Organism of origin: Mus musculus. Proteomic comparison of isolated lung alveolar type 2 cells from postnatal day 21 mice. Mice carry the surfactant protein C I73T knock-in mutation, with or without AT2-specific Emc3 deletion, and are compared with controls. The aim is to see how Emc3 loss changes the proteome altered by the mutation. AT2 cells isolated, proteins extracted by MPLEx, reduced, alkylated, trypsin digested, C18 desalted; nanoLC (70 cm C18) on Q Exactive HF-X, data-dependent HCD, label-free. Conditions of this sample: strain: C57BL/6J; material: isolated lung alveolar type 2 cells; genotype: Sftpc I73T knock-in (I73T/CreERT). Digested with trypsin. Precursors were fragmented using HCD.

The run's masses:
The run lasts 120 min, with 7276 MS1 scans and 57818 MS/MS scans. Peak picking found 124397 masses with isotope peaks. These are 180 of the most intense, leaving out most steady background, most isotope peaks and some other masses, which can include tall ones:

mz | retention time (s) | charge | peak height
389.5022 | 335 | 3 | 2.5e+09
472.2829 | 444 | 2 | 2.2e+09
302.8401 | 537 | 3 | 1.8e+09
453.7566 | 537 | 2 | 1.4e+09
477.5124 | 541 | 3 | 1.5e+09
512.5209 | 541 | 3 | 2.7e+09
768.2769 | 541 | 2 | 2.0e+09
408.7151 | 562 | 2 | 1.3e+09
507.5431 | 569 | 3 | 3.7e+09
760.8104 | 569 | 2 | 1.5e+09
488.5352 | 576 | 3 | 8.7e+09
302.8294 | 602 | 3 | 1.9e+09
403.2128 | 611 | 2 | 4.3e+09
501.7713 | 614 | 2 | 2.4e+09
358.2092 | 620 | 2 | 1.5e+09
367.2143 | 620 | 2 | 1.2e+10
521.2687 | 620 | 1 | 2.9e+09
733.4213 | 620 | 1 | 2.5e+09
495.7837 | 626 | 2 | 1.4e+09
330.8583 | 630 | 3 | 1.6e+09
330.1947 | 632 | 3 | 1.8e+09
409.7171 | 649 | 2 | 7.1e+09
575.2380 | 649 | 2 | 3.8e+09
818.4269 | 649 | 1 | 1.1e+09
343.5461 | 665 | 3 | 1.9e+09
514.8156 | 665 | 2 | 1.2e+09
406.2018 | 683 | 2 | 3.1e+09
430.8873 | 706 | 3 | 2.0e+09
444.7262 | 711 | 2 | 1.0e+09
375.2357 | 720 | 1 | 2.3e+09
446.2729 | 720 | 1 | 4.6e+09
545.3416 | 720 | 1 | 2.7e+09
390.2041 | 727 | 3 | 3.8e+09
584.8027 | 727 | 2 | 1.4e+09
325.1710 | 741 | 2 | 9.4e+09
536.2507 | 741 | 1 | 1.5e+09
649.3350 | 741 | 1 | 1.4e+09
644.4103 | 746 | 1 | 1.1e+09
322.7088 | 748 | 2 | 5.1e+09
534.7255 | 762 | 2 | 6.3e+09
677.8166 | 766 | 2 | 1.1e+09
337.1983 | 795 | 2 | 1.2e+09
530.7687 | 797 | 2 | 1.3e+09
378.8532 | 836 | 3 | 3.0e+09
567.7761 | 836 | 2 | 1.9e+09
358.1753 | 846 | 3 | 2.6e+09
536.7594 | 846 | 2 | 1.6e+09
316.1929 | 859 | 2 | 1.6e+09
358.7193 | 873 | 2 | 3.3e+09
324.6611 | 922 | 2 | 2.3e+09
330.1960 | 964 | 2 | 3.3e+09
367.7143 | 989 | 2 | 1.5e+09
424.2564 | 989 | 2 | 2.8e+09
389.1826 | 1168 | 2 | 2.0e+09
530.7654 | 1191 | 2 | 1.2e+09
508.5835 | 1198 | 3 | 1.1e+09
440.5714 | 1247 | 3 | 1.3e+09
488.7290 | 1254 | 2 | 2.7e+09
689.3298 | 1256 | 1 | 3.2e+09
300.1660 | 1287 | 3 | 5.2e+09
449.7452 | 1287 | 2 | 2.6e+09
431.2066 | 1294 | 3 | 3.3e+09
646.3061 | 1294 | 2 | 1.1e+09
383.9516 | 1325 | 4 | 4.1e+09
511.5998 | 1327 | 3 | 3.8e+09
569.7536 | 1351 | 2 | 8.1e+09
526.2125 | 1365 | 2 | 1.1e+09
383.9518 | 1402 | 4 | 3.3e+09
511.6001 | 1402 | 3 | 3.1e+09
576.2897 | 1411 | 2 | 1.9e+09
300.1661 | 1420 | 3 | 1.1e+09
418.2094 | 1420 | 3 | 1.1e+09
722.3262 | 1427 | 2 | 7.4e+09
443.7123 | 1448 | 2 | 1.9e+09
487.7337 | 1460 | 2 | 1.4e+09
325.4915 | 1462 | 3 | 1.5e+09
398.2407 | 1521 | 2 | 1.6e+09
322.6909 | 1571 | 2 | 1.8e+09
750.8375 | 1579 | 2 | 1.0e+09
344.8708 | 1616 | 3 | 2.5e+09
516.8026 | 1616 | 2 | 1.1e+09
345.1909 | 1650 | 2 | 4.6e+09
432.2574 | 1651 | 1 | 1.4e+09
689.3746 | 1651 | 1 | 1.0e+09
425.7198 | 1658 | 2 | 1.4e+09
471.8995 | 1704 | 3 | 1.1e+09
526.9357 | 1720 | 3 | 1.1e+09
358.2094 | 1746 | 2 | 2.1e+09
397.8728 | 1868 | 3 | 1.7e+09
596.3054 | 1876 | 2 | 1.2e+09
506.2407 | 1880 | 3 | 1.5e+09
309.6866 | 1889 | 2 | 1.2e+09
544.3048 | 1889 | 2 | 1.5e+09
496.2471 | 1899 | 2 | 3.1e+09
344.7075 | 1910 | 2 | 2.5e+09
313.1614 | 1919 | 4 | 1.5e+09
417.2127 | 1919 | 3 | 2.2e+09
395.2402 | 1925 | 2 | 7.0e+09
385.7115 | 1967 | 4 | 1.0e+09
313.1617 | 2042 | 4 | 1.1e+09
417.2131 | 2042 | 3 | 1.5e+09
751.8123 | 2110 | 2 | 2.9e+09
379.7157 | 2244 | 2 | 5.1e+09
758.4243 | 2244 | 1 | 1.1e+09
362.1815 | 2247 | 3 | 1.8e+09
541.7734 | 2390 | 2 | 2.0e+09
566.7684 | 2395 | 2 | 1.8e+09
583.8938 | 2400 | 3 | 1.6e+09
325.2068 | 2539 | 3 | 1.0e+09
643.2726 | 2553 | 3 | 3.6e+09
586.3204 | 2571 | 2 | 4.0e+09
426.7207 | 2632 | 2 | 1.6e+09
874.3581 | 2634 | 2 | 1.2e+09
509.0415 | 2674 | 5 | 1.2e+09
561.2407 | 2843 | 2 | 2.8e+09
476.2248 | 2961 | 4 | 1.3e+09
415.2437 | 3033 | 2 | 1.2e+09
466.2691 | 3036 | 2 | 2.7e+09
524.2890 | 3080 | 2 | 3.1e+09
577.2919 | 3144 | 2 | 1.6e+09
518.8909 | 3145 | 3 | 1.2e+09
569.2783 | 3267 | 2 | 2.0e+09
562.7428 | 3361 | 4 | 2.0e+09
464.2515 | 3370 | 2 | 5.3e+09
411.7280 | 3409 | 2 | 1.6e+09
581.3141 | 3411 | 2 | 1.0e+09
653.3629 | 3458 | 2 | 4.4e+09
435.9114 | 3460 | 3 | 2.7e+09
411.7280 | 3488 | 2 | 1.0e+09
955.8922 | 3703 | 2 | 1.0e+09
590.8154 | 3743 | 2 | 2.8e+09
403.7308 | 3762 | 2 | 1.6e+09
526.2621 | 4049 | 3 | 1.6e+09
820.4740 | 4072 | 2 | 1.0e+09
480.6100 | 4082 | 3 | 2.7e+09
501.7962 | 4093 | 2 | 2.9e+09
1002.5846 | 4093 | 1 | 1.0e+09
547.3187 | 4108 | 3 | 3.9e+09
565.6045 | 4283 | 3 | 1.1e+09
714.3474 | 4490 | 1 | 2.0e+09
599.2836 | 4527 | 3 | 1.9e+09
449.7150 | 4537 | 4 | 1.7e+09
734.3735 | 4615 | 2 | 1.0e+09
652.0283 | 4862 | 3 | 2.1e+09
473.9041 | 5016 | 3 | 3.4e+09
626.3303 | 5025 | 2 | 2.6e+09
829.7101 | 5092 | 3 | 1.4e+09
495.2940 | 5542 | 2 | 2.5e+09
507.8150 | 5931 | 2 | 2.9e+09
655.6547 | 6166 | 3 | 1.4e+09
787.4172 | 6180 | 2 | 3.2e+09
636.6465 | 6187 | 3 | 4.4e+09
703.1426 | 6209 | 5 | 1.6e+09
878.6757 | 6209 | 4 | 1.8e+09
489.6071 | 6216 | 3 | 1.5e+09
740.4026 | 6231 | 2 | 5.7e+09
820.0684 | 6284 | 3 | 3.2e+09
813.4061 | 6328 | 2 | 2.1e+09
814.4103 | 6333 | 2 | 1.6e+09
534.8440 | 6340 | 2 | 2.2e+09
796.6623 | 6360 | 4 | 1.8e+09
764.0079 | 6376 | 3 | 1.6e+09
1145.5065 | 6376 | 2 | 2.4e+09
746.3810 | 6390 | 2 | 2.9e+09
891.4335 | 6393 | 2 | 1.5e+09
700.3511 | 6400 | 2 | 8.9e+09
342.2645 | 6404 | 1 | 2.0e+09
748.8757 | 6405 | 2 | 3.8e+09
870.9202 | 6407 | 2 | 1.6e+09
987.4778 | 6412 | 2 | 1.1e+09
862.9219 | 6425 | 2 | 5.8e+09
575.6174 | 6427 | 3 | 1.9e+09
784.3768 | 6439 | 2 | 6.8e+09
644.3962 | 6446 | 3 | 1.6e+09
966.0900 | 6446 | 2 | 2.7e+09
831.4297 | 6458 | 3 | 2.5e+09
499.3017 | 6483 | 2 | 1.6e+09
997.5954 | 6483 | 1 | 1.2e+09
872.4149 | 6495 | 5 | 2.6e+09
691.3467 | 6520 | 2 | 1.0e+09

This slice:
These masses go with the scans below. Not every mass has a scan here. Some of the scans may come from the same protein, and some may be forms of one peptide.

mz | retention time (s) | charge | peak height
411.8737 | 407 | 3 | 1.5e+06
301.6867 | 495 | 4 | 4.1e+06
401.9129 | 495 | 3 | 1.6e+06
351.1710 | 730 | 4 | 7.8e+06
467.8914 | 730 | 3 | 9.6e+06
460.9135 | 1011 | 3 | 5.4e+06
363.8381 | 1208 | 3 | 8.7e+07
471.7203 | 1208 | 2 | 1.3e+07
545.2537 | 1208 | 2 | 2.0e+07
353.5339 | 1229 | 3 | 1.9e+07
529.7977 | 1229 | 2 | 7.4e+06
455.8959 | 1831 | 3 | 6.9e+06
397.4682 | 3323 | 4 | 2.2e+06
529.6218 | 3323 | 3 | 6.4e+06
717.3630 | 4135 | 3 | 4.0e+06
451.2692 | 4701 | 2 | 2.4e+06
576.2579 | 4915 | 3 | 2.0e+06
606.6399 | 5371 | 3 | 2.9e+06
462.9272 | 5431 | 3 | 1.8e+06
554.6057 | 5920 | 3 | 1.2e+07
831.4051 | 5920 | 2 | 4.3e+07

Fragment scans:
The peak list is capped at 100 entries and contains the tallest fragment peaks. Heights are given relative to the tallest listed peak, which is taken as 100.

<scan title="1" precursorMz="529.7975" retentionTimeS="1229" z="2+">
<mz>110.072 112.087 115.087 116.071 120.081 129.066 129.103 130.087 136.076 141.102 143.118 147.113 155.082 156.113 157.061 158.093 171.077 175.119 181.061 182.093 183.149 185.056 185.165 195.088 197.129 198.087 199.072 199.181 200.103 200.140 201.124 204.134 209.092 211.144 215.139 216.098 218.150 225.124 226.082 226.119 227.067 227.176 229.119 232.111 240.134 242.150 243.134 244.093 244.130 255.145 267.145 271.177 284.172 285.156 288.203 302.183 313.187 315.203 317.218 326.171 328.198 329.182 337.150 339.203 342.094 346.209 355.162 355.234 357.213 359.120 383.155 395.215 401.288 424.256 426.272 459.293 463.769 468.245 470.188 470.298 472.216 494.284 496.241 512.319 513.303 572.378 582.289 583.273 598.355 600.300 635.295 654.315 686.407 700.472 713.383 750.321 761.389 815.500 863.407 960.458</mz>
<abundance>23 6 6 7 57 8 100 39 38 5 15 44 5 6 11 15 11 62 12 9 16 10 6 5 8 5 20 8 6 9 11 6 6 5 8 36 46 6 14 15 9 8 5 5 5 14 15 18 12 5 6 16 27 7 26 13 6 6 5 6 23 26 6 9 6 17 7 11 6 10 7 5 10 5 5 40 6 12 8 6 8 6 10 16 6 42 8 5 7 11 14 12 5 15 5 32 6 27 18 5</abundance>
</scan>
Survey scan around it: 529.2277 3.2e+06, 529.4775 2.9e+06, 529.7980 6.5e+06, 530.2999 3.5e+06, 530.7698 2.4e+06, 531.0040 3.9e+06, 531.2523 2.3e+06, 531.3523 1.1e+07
Marked peaks: 129.103 -> y1-H2O, 130.087 -> y1-NH3, 147.113 -> y1, 200.140 -> y2-H2O, 201.124 -> y2-NH3, 216.098 -> a2, 218.150 -> y2, 226.082 -> b2-H2O, 227.067 -> b2-NH3, 244.093 -> b2, 313.187 -> LQA internal, 328.198 -> y3-H2O, 329.182 -> y3-NH3, 342.094 -> b3-NH3, 346.209 -> y3, 355.234 -> LLQ internal, 357.213 -> DKL internal, 359.120 -> b3, 426.272 -> LLQA internal, 459.293 -> y4, 463.769 -> y8-H2O^2, 470.188 -> b4-NH3, 470.298 -> DKLL internal, 572.378 -> y5, 582.289 -> b5-H2O, 583.273 -> b5-NH3, 600.300 -> b5, 700.472 -> y6, 713.383 -> b6, 815.500 -> y7
What it could be:
1) NEDKLLQAK | 99%

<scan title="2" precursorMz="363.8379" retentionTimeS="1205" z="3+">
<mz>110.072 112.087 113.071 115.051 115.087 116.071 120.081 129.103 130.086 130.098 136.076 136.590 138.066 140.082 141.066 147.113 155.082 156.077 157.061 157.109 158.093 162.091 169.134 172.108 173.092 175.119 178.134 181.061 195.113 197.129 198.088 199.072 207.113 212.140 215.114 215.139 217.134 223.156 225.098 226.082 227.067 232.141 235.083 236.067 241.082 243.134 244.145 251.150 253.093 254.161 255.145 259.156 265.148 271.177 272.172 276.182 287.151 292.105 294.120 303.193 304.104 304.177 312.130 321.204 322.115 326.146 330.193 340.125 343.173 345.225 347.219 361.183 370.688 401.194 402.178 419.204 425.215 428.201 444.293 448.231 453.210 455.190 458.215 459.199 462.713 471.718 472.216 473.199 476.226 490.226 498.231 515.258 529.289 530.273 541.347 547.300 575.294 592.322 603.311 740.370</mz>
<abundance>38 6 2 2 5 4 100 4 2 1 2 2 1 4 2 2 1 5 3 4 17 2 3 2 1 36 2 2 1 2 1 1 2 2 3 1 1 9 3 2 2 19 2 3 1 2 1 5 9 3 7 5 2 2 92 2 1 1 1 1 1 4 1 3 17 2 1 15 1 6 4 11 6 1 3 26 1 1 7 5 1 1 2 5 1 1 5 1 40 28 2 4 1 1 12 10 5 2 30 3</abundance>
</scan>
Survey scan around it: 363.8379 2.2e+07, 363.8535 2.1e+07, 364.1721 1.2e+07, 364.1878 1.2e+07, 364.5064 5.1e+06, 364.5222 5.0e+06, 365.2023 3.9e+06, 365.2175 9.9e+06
Marked peaks: 110.072 -> immonium H, 112.087 -> immonium R-NH3, 120.081 -> immonium F, 157.109 -> y1-H2O, 158.093 -> y1-NH3, 175.119 -> y1, 207.113 -> a2, 215.114 -> y2-NH3, 215.139 -> IE-CO internal, 223.156 -> HI-CO internal, 225.098 -> DH-CO internal, 232.141 -> y2, 243.134 -> IE internal, 251.150 -> HI internal, 253.093 -> DH internal, 322.115 -> SDH-H2O internal, 340.125 -> SDH internal, 343.173 -> y3-H2O, 361.183 -> y3, 370.688 -> y6^2, 428.201 -> y7^2, 453.210 -> SDHI internal, 462.713 -> y8-H2O^2, 471.718 -> y8^2, 472.216 -> y4-H2O, 473.199 -> y4-NH3, 490.226 -> y4, 603.311 -> y5, 740.370 -> y6
What it could be:
1) FSDHIEEGR | 99%
Looks chimeric with: RFDGVQDPR [z=3] - 272.172 -> y2, 304.177 -> b2, 419.204 -> b3, 476.226 -> b4, 515.258 -> y4, 575.294 -> b5

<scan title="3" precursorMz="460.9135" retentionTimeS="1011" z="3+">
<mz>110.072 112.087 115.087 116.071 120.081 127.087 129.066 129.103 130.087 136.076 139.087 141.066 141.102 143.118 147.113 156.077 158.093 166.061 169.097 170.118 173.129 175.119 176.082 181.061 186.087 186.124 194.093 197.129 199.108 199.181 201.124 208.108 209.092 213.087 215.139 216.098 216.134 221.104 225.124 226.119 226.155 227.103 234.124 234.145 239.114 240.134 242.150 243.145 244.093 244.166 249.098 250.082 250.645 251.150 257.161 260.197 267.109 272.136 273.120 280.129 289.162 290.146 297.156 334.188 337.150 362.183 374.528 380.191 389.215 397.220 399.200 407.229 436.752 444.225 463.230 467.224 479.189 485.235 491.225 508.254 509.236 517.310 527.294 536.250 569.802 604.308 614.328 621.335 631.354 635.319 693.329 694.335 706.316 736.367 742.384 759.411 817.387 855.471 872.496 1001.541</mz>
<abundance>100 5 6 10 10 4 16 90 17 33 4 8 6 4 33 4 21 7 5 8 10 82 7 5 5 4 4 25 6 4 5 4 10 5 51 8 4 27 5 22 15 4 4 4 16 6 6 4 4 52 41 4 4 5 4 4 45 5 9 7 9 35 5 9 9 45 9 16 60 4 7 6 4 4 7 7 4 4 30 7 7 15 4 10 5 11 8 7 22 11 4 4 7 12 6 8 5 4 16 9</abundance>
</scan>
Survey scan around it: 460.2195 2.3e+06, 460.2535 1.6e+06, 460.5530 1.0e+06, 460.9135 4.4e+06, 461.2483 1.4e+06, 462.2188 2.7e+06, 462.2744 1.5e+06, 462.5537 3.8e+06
Marked peaks: 110.072 -> immonium H, 112.087 -> immonium R-NH3, 158.093 -> y1-NH3, 175.119 -> y1, 215.139 -> a2, 225.124 -> b2-H2O, 239.114 -> HE-CO internal, 242.150 -> LQ internal, 243.145 -> NK internal, 249.098 -> HE-H2O internal, 250.645 -> y4-NH3^2, 251.150 -> IH internal, 267.109 -> HE internal, 272.136 -> y2-H2O, 273.120 -> y2-NH3, 290.146 -> y2, 362.183 -> b3-H2O, 380.191 -> b3, 389.215 -> y3, 436.752 -> y7^2, 485.235 -> ELQN internal, 491.225 -> b4-H2O, 508.254 -> HELQ internal, 509.236 -> b4, 517.310 -> y4, 569.802 -> y9^2, 604.308 -> b5-H2O, 614.328 -> y5-NH3, 631.354 -> y5, 742.384 -> y6-NH3, 759.411 -> y6, 855.471 -> y7-NH3, 872.496 -> y7, 1001.541 -> y8
What it could be:
1) EIHELQNKVDR | 99%

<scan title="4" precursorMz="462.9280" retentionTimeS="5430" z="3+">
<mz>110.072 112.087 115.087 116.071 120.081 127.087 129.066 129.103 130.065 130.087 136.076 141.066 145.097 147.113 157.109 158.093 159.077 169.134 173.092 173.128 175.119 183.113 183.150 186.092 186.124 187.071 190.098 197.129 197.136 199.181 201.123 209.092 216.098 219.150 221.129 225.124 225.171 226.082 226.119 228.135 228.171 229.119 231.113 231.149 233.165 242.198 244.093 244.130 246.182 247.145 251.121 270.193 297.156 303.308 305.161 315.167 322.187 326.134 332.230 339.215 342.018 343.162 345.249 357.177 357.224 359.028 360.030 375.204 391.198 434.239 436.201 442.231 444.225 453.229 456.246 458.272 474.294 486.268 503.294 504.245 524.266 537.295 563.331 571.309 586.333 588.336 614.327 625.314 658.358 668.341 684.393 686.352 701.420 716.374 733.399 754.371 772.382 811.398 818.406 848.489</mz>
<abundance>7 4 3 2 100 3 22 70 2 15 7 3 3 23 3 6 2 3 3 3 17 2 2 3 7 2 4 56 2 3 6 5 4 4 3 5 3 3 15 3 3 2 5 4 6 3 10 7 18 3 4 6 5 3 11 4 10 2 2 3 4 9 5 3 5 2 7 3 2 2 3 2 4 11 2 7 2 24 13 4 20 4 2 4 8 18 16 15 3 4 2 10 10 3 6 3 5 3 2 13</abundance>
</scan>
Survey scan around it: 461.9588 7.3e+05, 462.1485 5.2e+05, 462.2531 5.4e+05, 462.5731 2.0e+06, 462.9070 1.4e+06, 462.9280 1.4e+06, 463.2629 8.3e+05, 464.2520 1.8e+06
Marked peaks: 120.081 -> immonium F, 129.103 -> y1-H2O, 130.087 -> y1-NH3, 147.113 -> y1, 173.128 -> y3^2, 225.124 -> b2-H2O, 228.171 -> y2-H2O, 246.182 -> y2, 297.156 -> AD(-h2o)K internal, 343.162 -> NEV internal, 345.249 -> y3, 357.177 -> INE internal, 375.204 -> FIN internal, 442.231 -> NEVV internal, 444.225 -> AD(-h2o)KF internal, 456.246 -> INEV internal, 474.294 -> y4, 486.268 -> D(-h2o)KFI internal, 504.245 -> FINE internal, 588.336 -> y5, 658.358 -> a6, 668.341 -> b6-H2O, 684.393 -> y6-NH3, 686.352 -> b6, 701.420 -> y6, 848.489 -> y7
What it could be:
1) EIAD(-h2o)KFINEVVK | 60%
2) E(-h2o)IADKFINEVVK | 25%
Localization is not certain.

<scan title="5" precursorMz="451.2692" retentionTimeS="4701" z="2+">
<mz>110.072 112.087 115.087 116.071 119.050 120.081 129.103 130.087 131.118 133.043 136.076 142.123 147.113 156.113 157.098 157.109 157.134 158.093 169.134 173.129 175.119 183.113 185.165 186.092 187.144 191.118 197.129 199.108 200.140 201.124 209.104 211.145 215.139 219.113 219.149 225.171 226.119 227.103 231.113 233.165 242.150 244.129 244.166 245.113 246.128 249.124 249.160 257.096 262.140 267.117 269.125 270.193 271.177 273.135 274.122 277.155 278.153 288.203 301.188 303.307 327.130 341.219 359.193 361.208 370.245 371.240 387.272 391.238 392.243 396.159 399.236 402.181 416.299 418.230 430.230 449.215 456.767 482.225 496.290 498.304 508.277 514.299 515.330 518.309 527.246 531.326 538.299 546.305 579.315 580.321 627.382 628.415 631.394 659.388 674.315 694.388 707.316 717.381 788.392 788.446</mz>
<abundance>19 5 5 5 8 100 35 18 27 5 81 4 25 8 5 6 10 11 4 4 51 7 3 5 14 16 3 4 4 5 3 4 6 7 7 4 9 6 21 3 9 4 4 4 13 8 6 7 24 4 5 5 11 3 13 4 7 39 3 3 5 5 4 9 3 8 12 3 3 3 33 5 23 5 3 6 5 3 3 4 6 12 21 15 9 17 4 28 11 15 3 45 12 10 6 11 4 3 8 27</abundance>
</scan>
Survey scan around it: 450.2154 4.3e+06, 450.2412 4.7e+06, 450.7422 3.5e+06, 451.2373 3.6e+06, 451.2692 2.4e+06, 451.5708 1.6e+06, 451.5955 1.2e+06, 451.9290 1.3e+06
Marked peaks: 112.087 -> immonium R-NH3, 133.043 -> immonium C(cam), 157.109 -> y1-H2O, 158.093 -> y1-NH3, 175.119 -> y1, 246.128 -> a2, 270.193 -> y2-H2O, 271.177 -> y2-NH3, 274.122 -> b2, 288.203 -> y2, 341.219 -> LQV internal, 370.245 -> y3-NH3, 387.272 -> y3, 402.181 -> C(cam)LQ internal, 498.304 -> y4-NH3, 515.330 -> y4, 628.415 -> y5, 788.446 -> y6
What it could be:
1) LC(cam)LQVLR | 99%

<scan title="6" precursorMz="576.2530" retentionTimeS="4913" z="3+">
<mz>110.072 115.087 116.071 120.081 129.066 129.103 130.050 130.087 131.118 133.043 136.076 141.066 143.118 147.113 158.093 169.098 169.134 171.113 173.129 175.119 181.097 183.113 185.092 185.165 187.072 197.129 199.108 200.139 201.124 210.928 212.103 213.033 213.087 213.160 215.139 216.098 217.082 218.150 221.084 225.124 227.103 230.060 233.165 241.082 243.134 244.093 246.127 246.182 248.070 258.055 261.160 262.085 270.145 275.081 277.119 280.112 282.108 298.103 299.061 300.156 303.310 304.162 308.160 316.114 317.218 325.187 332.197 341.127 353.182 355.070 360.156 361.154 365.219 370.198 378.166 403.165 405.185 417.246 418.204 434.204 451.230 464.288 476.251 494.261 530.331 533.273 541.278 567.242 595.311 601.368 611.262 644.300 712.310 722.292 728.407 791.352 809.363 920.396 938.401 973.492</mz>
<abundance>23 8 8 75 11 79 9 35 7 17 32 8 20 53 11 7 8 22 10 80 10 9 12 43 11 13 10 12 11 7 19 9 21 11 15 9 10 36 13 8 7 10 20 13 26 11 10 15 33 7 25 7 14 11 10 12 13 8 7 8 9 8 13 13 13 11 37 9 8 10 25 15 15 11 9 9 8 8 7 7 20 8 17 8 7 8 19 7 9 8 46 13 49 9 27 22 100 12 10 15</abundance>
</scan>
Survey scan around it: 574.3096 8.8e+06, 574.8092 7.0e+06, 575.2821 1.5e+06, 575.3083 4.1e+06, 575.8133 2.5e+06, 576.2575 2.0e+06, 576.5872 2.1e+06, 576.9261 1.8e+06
Marked peaks: 120.081 -> immonium F, 133.043 -> immonium C(cam), 158.093 -> y1-NH3, 175.119 -> y1, 230.060 -> b2-H2O, 248.070 -> b2, 298.103 -> EEG-H2O internal, 300.156 -> EGL internal, 304.162 -> y2, 316.114 -> EEG internal, 361.154 -> b3, 403.165 -> C(cam)LE internal, 405.185 -> y6^2, 434.204 -> y3-NH3, 451.230 -> y3, 611.262 -> y4, 712.310 -> y5, 791.352 -> y6-H2O, 809.363 -> y6, 920.396 -> y7-H2O, 938.401 -> y7
What it could be:
1) SC(cam)LEEGLEPTC(cam)FER | 99%

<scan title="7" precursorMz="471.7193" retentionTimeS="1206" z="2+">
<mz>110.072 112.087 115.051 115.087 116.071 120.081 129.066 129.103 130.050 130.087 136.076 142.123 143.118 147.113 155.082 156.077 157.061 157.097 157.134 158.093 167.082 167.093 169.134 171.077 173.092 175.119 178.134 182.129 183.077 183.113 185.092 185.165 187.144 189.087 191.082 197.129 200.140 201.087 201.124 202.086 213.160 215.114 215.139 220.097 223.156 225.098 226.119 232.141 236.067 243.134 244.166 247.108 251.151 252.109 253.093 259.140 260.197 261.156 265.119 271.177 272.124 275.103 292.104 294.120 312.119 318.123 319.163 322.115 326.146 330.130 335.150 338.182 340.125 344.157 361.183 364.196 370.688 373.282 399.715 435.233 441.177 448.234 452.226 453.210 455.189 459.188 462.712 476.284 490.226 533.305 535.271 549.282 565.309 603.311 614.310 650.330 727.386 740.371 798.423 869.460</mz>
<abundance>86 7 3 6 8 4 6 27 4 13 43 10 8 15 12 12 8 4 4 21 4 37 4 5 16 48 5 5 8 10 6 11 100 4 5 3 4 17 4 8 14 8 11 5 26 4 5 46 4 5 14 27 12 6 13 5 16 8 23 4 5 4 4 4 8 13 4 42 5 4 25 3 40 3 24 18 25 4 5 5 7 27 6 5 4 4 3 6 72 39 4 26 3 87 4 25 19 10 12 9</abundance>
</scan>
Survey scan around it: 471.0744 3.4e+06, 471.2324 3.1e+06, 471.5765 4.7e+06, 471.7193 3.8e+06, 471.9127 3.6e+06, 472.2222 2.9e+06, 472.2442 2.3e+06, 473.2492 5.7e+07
Relative to scan 2, this peptide measures about 147.07 Da lighter. The two peak together, so the shorter may have broken off the longer in the ion source. Recurring here: that scan's y1, y2, y3, y4, y5, y6 and y6^2.
Marked peaks: 110.072 -> immonium H, 112.087 -> immonium R-NH3, 158.093 -> y1-NH3, 175.119 -> y1, 215.114 -> y2-NH3, 232.141 -> y2, 322.115 -> b3-H2O, 340.125 -> b3, 344.157 -> y3-NH3, 361.183 -> y3, 370.688 -> y6^2, 453.210 -> b4, 462.712 -> parent-H2O^2, 490.226 -> y4, 603.311 -> y5, 740.371 -> y6
What it could be:
1) SDHIEEGR | 99%

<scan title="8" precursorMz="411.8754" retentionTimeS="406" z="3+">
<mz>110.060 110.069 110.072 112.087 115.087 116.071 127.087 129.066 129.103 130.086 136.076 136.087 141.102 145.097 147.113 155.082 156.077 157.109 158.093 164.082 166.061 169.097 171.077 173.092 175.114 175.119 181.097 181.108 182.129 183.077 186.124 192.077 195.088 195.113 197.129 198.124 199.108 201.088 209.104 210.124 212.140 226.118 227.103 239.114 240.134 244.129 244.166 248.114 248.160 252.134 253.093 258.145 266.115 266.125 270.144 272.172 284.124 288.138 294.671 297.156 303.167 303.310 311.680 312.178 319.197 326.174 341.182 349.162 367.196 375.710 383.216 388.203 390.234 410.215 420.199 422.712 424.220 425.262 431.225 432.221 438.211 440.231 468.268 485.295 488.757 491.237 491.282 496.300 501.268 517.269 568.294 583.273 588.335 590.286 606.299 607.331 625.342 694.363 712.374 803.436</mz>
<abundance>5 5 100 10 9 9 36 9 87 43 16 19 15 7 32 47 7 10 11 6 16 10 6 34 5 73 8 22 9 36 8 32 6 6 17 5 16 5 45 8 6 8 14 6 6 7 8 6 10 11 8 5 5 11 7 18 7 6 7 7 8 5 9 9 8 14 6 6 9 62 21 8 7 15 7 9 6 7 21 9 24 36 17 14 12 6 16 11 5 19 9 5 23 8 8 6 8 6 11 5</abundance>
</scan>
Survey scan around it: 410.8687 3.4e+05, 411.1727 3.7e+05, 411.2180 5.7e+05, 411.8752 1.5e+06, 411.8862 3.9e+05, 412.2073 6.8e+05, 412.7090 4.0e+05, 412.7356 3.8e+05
Marked peaks: 110.072 -> immonium H, 112.087 -> immonium R-NH3, 157.109 -> y1-H2O, 158.093 -> y1-NH3, 173.092 -> a2, 175.119 -> y1, 183.077 -> b2-H2O, 201.088 -> b2, 226.118 -> AGP internal, 266.115 -> GPE-H2O internal, 266.125 -> GAH internal, 272.172 -> y2, 284.124 -> GPE internal, 303.167 -> y5-NH3^2, 311.680 -> y5^2, 326.174 -> y9^3, 367.196 -> y7-NH3^2, 375.710 -> y7^2, 431.225 -> y8-H2O^2, 440.231 -> y8^2, 468.268 -> y4-NH3, 485.295 -> y4, 488.757 -> y9^2, 517.269 -> y10^2
What it could be:
1) EAGPEGAHGRPR | 99%

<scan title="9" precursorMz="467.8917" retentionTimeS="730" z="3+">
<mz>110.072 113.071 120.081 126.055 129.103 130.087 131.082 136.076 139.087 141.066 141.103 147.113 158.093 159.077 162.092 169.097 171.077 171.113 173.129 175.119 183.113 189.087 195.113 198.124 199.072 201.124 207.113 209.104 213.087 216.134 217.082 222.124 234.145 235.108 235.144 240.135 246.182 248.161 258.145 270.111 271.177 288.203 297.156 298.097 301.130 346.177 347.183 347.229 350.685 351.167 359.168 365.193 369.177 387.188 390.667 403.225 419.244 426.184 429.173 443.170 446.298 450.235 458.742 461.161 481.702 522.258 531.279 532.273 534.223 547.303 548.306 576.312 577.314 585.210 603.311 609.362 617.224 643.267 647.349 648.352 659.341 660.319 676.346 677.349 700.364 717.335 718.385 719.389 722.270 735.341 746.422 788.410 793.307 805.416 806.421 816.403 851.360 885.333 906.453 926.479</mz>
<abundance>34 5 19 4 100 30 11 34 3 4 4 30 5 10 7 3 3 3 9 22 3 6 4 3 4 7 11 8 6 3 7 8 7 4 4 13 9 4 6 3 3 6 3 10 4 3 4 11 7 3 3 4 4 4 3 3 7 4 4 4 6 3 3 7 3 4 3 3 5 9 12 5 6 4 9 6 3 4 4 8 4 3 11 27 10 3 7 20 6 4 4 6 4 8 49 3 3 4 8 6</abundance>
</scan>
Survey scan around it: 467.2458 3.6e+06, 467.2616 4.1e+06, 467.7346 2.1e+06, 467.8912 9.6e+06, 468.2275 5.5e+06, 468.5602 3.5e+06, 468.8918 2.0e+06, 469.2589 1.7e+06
Marked peaks: 110.072 -> immonium H, 129.103 -> y1-H2O, 130.087 -> y1-NH3, 131.082 -> a2, 136.076 -> immonium Y, 141.066 -> b2-H2O, 147.113 -> y1, 159.077 -> b2, 246.182 -> y2, 270.111 -> b3-H2O, 347.229 -> y3, 446.298 -> y4, 461.161 -> C(cam)HY internal, 522.258 -> y8^2, 609.362 -> y5, 746.422 -> y6, 793.307 -> b7, 906.453 -> y7
What it could be:
1) ASEAHC(cam)HYVTVK | 99%

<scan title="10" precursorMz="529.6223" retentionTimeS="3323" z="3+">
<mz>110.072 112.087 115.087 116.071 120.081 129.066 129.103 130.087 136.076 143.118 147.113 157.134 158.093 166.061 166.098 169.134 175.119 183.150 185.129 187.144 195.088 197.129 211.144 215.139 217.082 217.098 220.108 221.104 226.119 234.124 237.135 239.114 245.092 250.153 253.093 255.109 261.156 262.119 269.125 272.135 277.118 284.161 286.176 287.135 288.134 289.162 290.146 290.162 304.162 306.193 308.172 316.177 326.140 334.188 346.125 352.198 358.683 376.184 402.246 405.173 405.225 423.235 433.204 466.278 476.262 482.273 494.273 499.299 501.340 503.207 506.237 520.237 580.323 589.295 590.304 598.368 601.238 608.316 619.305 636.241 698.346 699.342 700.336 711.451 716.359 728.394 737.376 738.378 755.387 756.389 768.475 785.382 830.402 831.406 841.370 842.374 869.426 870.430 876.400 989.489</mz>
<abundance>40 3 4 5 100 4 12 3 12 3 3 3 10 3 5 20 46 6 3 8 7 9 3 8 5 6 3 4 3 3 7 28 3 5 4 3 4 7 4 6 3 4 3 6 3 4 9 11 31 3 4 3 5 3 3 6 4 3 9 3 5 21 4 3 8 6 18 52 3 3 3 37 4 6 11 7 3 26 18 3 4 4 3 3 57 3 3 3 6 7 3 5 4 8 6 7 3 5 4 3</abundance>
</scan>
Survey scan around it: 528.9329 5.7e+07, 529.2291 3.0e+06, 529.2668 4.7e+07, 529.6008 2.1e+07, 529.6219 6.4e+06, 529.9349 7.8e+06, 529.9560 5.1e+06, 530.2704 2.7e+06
Marked peaks: 110.072 -> immonium H, 112.087 -> immonium R-NH3, 120.081 -> immonium F, 136.076 -> immonium Y, 158.093 -> y1-NH3, 175.119 -> y1, 250.153 -> y4^2, 272.135 -> y2-NH3, 289.162 -> y2, 402.246 -> y3, 482.273 -> y4-NH3, 499.299 -> y4, 598.368 -> y5, 711.451 -> y6, 768.475 -> y7, 876.400 -> b7, 989.489 -> b8
What it could be:
1) FKHENYGLVPLNR | 99%

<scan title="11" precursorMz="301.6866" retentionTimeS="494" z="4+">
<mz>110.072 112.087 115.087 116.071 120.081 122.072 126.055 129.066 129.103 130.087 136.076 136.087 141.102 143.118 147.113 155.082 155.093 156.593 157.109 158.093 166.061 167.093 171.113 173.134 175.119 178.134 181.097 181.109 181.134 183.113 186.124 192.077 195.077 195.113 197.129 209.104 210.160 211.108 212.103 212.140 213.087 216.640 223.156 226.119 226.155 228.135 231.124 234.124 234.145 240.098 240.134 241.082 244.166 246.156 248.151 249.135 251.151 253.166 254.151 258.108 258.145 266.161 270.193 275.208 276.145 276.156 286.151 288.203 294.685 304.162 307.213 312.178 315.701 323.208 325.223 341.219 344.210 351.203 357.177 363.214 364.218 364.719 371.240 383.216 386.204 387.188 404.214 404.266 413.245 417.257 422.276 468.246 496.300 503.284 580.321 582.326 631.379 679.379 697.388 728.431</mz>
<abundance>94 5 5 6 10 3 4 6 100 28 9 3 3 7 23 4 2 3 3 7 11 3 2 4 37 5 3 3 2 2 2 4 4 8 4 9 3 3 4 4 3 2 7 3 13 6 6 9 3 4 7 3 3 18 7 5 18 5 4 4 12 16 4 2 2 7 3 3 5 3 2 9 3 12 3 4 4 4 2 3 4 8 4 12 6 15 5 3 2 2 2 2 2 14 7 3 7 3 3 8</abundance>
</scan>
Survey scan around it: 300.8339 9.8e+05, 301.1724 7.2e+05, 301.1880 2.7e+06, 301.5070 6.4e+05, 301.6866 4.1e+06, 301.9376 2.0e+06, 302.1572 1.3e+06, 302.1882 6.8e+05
Marked peaks: 110.072 -> immonium H, 129.103 -> y1-H2O, 130.087 -> y1-NH3, 147.113 -> y1, 223.156 -> a2, 251.151 -> b2, 258.145 -> y2-H2O, 276.156 -> y2, 323.208 -> KPP internal, 325.223 -> PKV internal, 357.177 -> VQE internal, 363.214 -> HKP internal, 364.218 -> y9^3, 364.719 -> y6^2, 386.204 -> y3-H2O, 387.188 -> y3-NH3, 404.214 -> y3, 413.245 -> y7^2, 422.276 -> PPKV internal, 503.284 -> y4, 582.326 -> PKVQE internal, 631.379 -> y5, 679.379 -> PPKVQE internal, 728.431 -> y6
What it could be:
1) LHKPPKVQEK | 99%

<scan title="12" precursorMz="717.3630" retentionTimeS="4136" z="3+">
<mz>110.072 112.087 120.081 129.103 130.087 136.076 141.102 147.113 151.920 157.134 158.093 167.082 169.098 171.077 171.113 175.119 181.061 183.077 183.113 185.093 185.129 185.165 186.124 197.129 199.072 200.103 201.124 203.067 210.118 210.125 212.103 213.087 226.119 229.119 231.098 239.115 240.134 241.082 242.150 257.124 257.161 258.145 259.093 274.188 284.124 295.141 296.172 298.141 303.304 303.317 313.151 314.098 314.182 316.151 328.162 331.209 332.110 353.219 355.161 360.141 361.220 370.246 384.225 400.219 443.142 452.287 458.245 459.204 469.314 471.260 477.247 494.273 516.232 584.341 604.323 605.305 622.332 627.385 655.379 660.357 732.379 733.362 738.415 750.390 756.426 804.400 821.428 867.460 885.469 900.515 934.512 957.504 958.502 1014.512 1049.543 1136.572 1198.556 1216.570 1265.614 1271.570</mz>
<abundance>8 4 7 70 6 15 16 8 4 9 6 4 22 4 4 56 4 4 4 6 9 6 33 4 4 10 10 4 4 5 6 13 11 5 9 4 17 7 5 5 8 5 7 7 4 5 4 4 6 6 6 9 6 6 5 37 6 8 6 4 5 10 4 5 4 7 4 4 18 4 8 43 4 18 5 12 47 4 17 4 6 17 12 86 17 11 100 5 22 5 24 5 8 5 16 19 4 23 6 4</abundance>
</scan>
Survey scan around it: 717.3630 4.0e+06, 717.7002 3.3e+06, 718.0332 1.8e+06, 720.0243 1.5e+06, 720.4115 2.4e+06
Marked peaks: 112.087 -> immonium R-NH3, 136.076 -> immonium Y, 157.134 -> LA-CO internal, 158.093 -> y1-NH3, 171.113 -> b1, 175.119 -> y1, 185.129 -> LA internal, 200.103 -> AQ internal, 201.124 -> DL-CO internal, 203.067 -> SD internal, 213.087 -> TE-H2O internal, 229.119 -> DL internal, 231.098 -> TE internal, 241.082 -> EE-H2O internal, 242.150 -> b2, 257.124 -> QQ internal, 257.161 -> y2-NH3, 259.093 -> EE internal, 274.188 -> y2, 298.141 -> SDL-H2O internal, 314.098 -> ESD-H2O internal, 314.182 -> y3-NH3, 316.151 -> SDL internal, 328.162 -> AQQ internal, 331.209 -> y3, 332.110 -> ESD internal, 353.219 -> b3-NH3, 360.141 -> TEE internal, 370.246 -> b3, 452.287 -> b4-NH3, 469.314 -> b4, 477.247 -> y4-NH3, 494.273 -> y4, 584.341 -> b5, 605.305 -> y5-NH3, 622.332 -> y5, 627.385 -> a6, 655.379 -> b6, 733.362 -> y6-NH3, 738.415 -> b7-H2O, 750.390 -> y6, 756.426 -> b7, 804.400 -> y7-NH3, 821.428 -> y7, 867.460 -> b8-H2O, 885.469 -> b8, 934.512 -> y8, 1014.512 -> b9, 1049.543 -> y9, 1136.572 -> y10, 1198.556 -> b11-H2O, 1216.570 -> b11, 1265.614 -> y11
What it could be:
1) (cam)-LAKVDATEESDLAQQYGVR | 80%
2) LAK(cam)VDATEESDLAQQYGVR | 5%
Localization is not certain.

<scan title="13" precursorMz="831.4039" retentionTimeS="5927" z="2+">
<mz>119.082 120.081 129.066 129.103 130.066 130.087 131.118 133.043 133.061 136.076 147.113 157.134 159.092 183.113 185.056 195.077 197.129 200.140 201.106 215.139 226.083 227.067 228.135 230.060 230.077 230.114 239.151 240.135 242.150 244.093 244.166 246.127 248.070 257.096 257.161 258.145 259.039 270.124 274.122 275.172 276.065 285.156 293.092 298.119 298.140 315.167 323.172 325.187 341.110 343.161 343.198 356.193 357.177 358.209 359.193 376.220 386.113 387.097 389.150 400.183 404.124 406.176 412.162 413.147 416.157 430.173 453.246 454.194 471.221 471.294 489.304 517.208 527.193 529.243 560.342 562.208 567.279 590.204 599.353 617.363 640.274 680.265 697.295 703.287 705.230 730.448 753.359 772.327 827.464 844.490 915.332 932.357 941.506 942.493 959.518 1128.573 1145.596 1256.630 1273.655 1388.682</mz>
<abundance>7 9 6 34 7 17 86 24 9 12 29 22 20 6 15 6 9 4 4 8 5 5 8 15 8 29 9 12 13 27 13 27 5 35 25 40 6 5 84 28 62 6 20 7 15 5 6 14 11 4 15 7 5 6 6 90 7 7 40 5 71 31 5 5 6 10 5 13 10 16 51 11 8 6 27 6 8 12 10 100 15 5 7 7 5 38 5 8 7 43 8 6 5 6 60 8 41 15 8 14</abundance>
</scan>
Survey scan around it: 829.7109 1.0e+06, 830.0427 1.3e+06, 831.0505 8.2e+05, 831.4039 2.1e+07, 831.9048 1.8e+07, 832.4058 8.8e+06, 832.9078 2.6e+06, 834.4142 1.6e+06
Marked peaks: 129.066 -> GA internal, 129.103 -> y1-H2O, 130.087 -> y1-NH3, 133.043 -> immonium C(cam), 147.113 -> y1, 159.092 -> immonium W, 197.129 -> LT-H2O internal, 200.140 -> NL-CO internal, 215.139 -> LT internal, 228.135 -> NL internal, 230.077 -> DN internal, 230.114 -> TQ internal, 242.150 -> LGA internal, 244.093 -> DQ internal, 246.127 -> a2, 248.070 -> C(cam)D-CO internal, 257.161 -> y2-H2O, 258.145 -> y2-NH3, 274.122 -> b2, 275.172 -> y2, 276.065 -> C(cam)D internal, 285.156 -> NLG internal, 325.187 -> LTQ-H2O internal, 343.161 -> DNL internal, 343.198 -> LTQ internal, 356.193 -> NLGA internal, 358.209 -> y3-H2O, 359.193 -> y3-NH3, 376.220 -> y3, 389.150 -> b3, 400.183 -> DNLG internal, 404.124 -> C(cam)DQ internal, 416.157 -> WDN internal, 430.173 -> DQW internal, 471.294 -> y4-H2O, 489.304 -> y4, 517.208 -> b4, 529.243 -> WDNL internal, 560.342 -> y5, 590.204 -> C(cam)DQW internal, 599.353 -> y6-H2O, 617.363 -> y6, 703.287 -> b5, 730.448 -> y7, 827.464 -> y8-NH3, 844.490 -> y8, 915.332 -> b7-NH3, 932.357 -> b7, 941.506 -> y9-H2O, 942.493 -> y9-NH3, 959.518 -> y9, 1128.573 -> y10-NH3, 1145.596 -> y10, 1256.630 -> y11-NH3, 1273.655 -> y11, 1388.682 -> y12
What it could be:
1) IC(cam)DQWDNLGALTQK | 99%

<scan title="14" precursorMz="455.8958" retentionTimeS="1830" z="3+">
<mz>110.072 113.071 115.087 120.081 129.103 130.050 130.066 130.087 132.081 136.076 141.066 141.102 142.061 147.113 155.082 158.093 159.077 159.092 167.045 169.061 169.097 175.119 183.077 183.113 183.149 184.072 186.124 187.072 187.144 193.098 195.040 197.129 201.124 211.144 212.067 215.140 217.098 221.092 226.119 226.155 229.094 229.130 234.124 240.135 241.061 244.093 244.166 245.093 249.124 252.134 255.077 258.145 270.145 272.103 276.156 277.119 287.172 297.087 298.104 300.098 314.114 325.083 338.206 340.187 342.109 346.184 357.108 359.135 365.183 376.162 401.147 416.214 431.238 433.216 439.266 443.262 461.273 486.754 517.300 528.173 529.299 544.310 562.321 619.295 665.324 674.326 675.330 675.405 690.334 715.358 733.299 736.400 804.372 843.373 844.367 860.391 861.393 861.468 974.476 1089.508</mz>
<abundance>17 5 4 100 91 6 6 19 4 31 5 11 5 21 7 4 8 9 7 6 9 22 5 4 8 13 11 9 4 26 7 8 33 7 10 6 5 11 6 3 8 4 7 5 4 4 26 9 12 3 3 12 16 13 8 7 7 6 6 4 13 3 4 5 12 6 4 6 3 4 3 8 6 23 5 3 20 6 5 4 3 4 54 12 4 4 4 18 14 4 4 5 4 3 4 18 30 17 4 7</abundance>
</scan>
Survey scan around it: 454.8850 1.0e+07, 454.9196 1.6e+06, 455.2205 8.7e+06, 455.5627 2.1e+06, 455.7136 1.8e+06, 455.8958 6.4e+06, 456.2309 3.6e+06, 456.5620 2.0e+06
Marked peaks: 120.081 -> immonium F, 129.103 -> y1-H2O, 130.087 -> y1-NH3, 147.113 -> y1, 212.067 -> b2-NH3, 229.094 -> b2, 258.145 -> y2-H2O, 276.156 -> y2, 338.206 -> y5^2, 359.135 -> b3-NH3, 376.162 -> b3, 416.214 -> TK(cam)E internal, 431.238 -> y7^2, 443.262 -> y3-H2O, 461.273 -> y3, 486.754 -> y8-H2O^2, 529.299 -> EITK(cam) internal, 544.310 -> y4-H2O, 562.321 -> y4, 675.405 -> y5, 861.468 -> y7
What it could be:
1) NNFEGEITK(cam)EK | 75%

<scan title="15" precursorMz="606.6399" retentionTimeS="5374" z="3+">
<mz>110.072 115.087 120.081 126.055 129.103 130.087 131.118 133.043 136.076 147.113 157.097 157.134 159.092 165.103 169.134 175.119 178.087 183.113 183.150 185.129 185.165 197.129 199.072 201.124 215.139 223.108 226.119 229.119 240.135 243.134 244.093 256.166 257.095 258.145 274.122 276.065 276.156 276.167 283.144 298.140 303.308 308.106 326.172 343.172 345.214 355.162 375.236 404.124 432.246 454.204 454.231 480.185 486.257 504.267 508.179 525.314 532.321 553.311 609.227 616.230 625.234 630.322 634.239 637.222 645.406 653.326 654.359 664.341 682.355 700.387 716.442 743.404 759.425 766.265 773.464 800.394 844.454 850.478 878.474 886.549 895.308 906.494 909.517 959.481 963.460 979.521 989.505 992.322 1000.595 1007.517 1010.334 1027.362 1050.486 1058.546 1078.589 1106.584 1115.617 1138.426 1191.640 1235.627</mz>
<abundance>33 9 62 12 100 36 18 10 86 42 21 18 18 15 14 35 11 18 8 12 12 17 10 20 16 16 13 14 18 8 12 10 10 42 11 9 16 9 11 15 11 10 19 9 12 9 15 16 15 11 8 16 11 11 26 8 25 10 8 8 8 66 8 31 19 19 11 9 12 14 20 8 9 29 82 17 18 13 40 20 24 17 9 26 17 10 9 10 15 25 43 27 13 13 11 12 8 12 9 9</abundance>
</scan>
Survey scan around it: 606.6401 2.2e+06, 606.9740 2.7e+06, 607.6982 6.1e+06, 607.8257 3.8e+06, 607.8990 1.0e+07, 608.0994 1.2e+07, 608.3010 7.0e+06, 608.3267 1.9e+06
Relative to scan 13, the neutral mass is about 156.10 Da heavier. Recurring here: scan 13's b2. Moved by the same mass: that scan's y3 to 532.321 (y4 here), y4 to 645.406 (y5 here), y5 to 716.442 (y6 here), y6 to 773.464 (y7 here), y7 to 886.549 (y8 here).
Marked peaks: 133.043 -> immonium C(cam), 159.092 -> immonium W, 175.119 -> y1, 274.122 -> b2, 532.321 -> y4, 645.406 -> y5, 716.442 -> y6, 773.464 -> y7, 886.549 -> y8, 1000.595 -> y9, 1115.617 -> y10
What it could be:
1) IC(cam)DQWDNLGALTQKR | 99%

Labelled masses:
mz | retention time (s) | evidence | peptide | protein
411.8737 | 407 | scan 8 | EAGPEGAHGRPR | Txlna
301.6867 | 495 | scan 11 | LHKPPKVQEK | Actn1
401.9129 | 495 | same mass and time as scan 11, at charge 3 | LHKPPKVQEK | Actn1
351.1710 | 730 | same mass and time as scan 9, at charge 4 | ASEAHC(cam)HYVTVK | Acox1
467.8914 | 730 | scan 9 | ASEAHC(cam)HYVTVK | Acox1
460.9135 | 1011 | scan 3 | EIHELQNKVDR | Afdn
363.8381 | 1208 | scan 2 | FSDHIEEGR | Fmo3
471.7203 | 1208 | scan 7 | SDHIEEGR | Fmo3
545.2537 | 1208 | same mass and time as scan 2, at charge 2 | FSDHIEEGR | Fmo3
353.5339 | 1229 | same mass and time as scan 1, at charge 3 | NEDKLLQAK | Kdsr
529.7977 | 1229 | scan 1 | NEDKLLQAK | Kdsr
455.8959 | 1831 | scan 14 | NNFEGEITK(cam)EK (uncertain) | P4hb, if the peptide is right
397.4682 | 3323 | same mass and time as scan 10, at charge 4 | FKHENYGLVPLNR | Fmo3
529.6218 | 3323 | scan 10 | FKHENYGLVPLNR | Fmo3
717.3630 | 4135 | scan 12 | (cam)-LAKVDATEESDLAQQYGVR (site uncertain) | P4hb
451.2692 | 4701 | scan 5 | LC(cam)LQVLR | Ralgapb
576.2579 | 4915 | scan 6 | SC(cam)LEEGLEPTC(cam)FER | Fmo3
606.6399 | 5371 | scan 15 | IC(cam)DQWDNLGALTQKR | Actn1
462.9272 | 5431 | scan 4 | EIAD(-h2o)KFINEVVK (site uncertain) | Aldh9a1
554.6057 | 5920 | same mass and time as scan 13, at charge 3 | IC(cam)DQWDNLGALTQK | Actn1
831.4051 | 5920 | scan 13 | IC(cam)DQWDNLGALTQK | Actn1

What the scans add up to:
- Scans 2, 6, 7 and 10: 4 peptides of Flavin-containing monooxygenase 3 (Fmo3, P97501). These scans cover residues 20-33, 43-51 and 264-276 of its 534 residues.
- Scans 11, 13 and 15: 3 peptides of Alpha-actinin-1 (Actn1, Q7TPR4). These scans cover residues 322-331 and 479-493 of its 892 residues.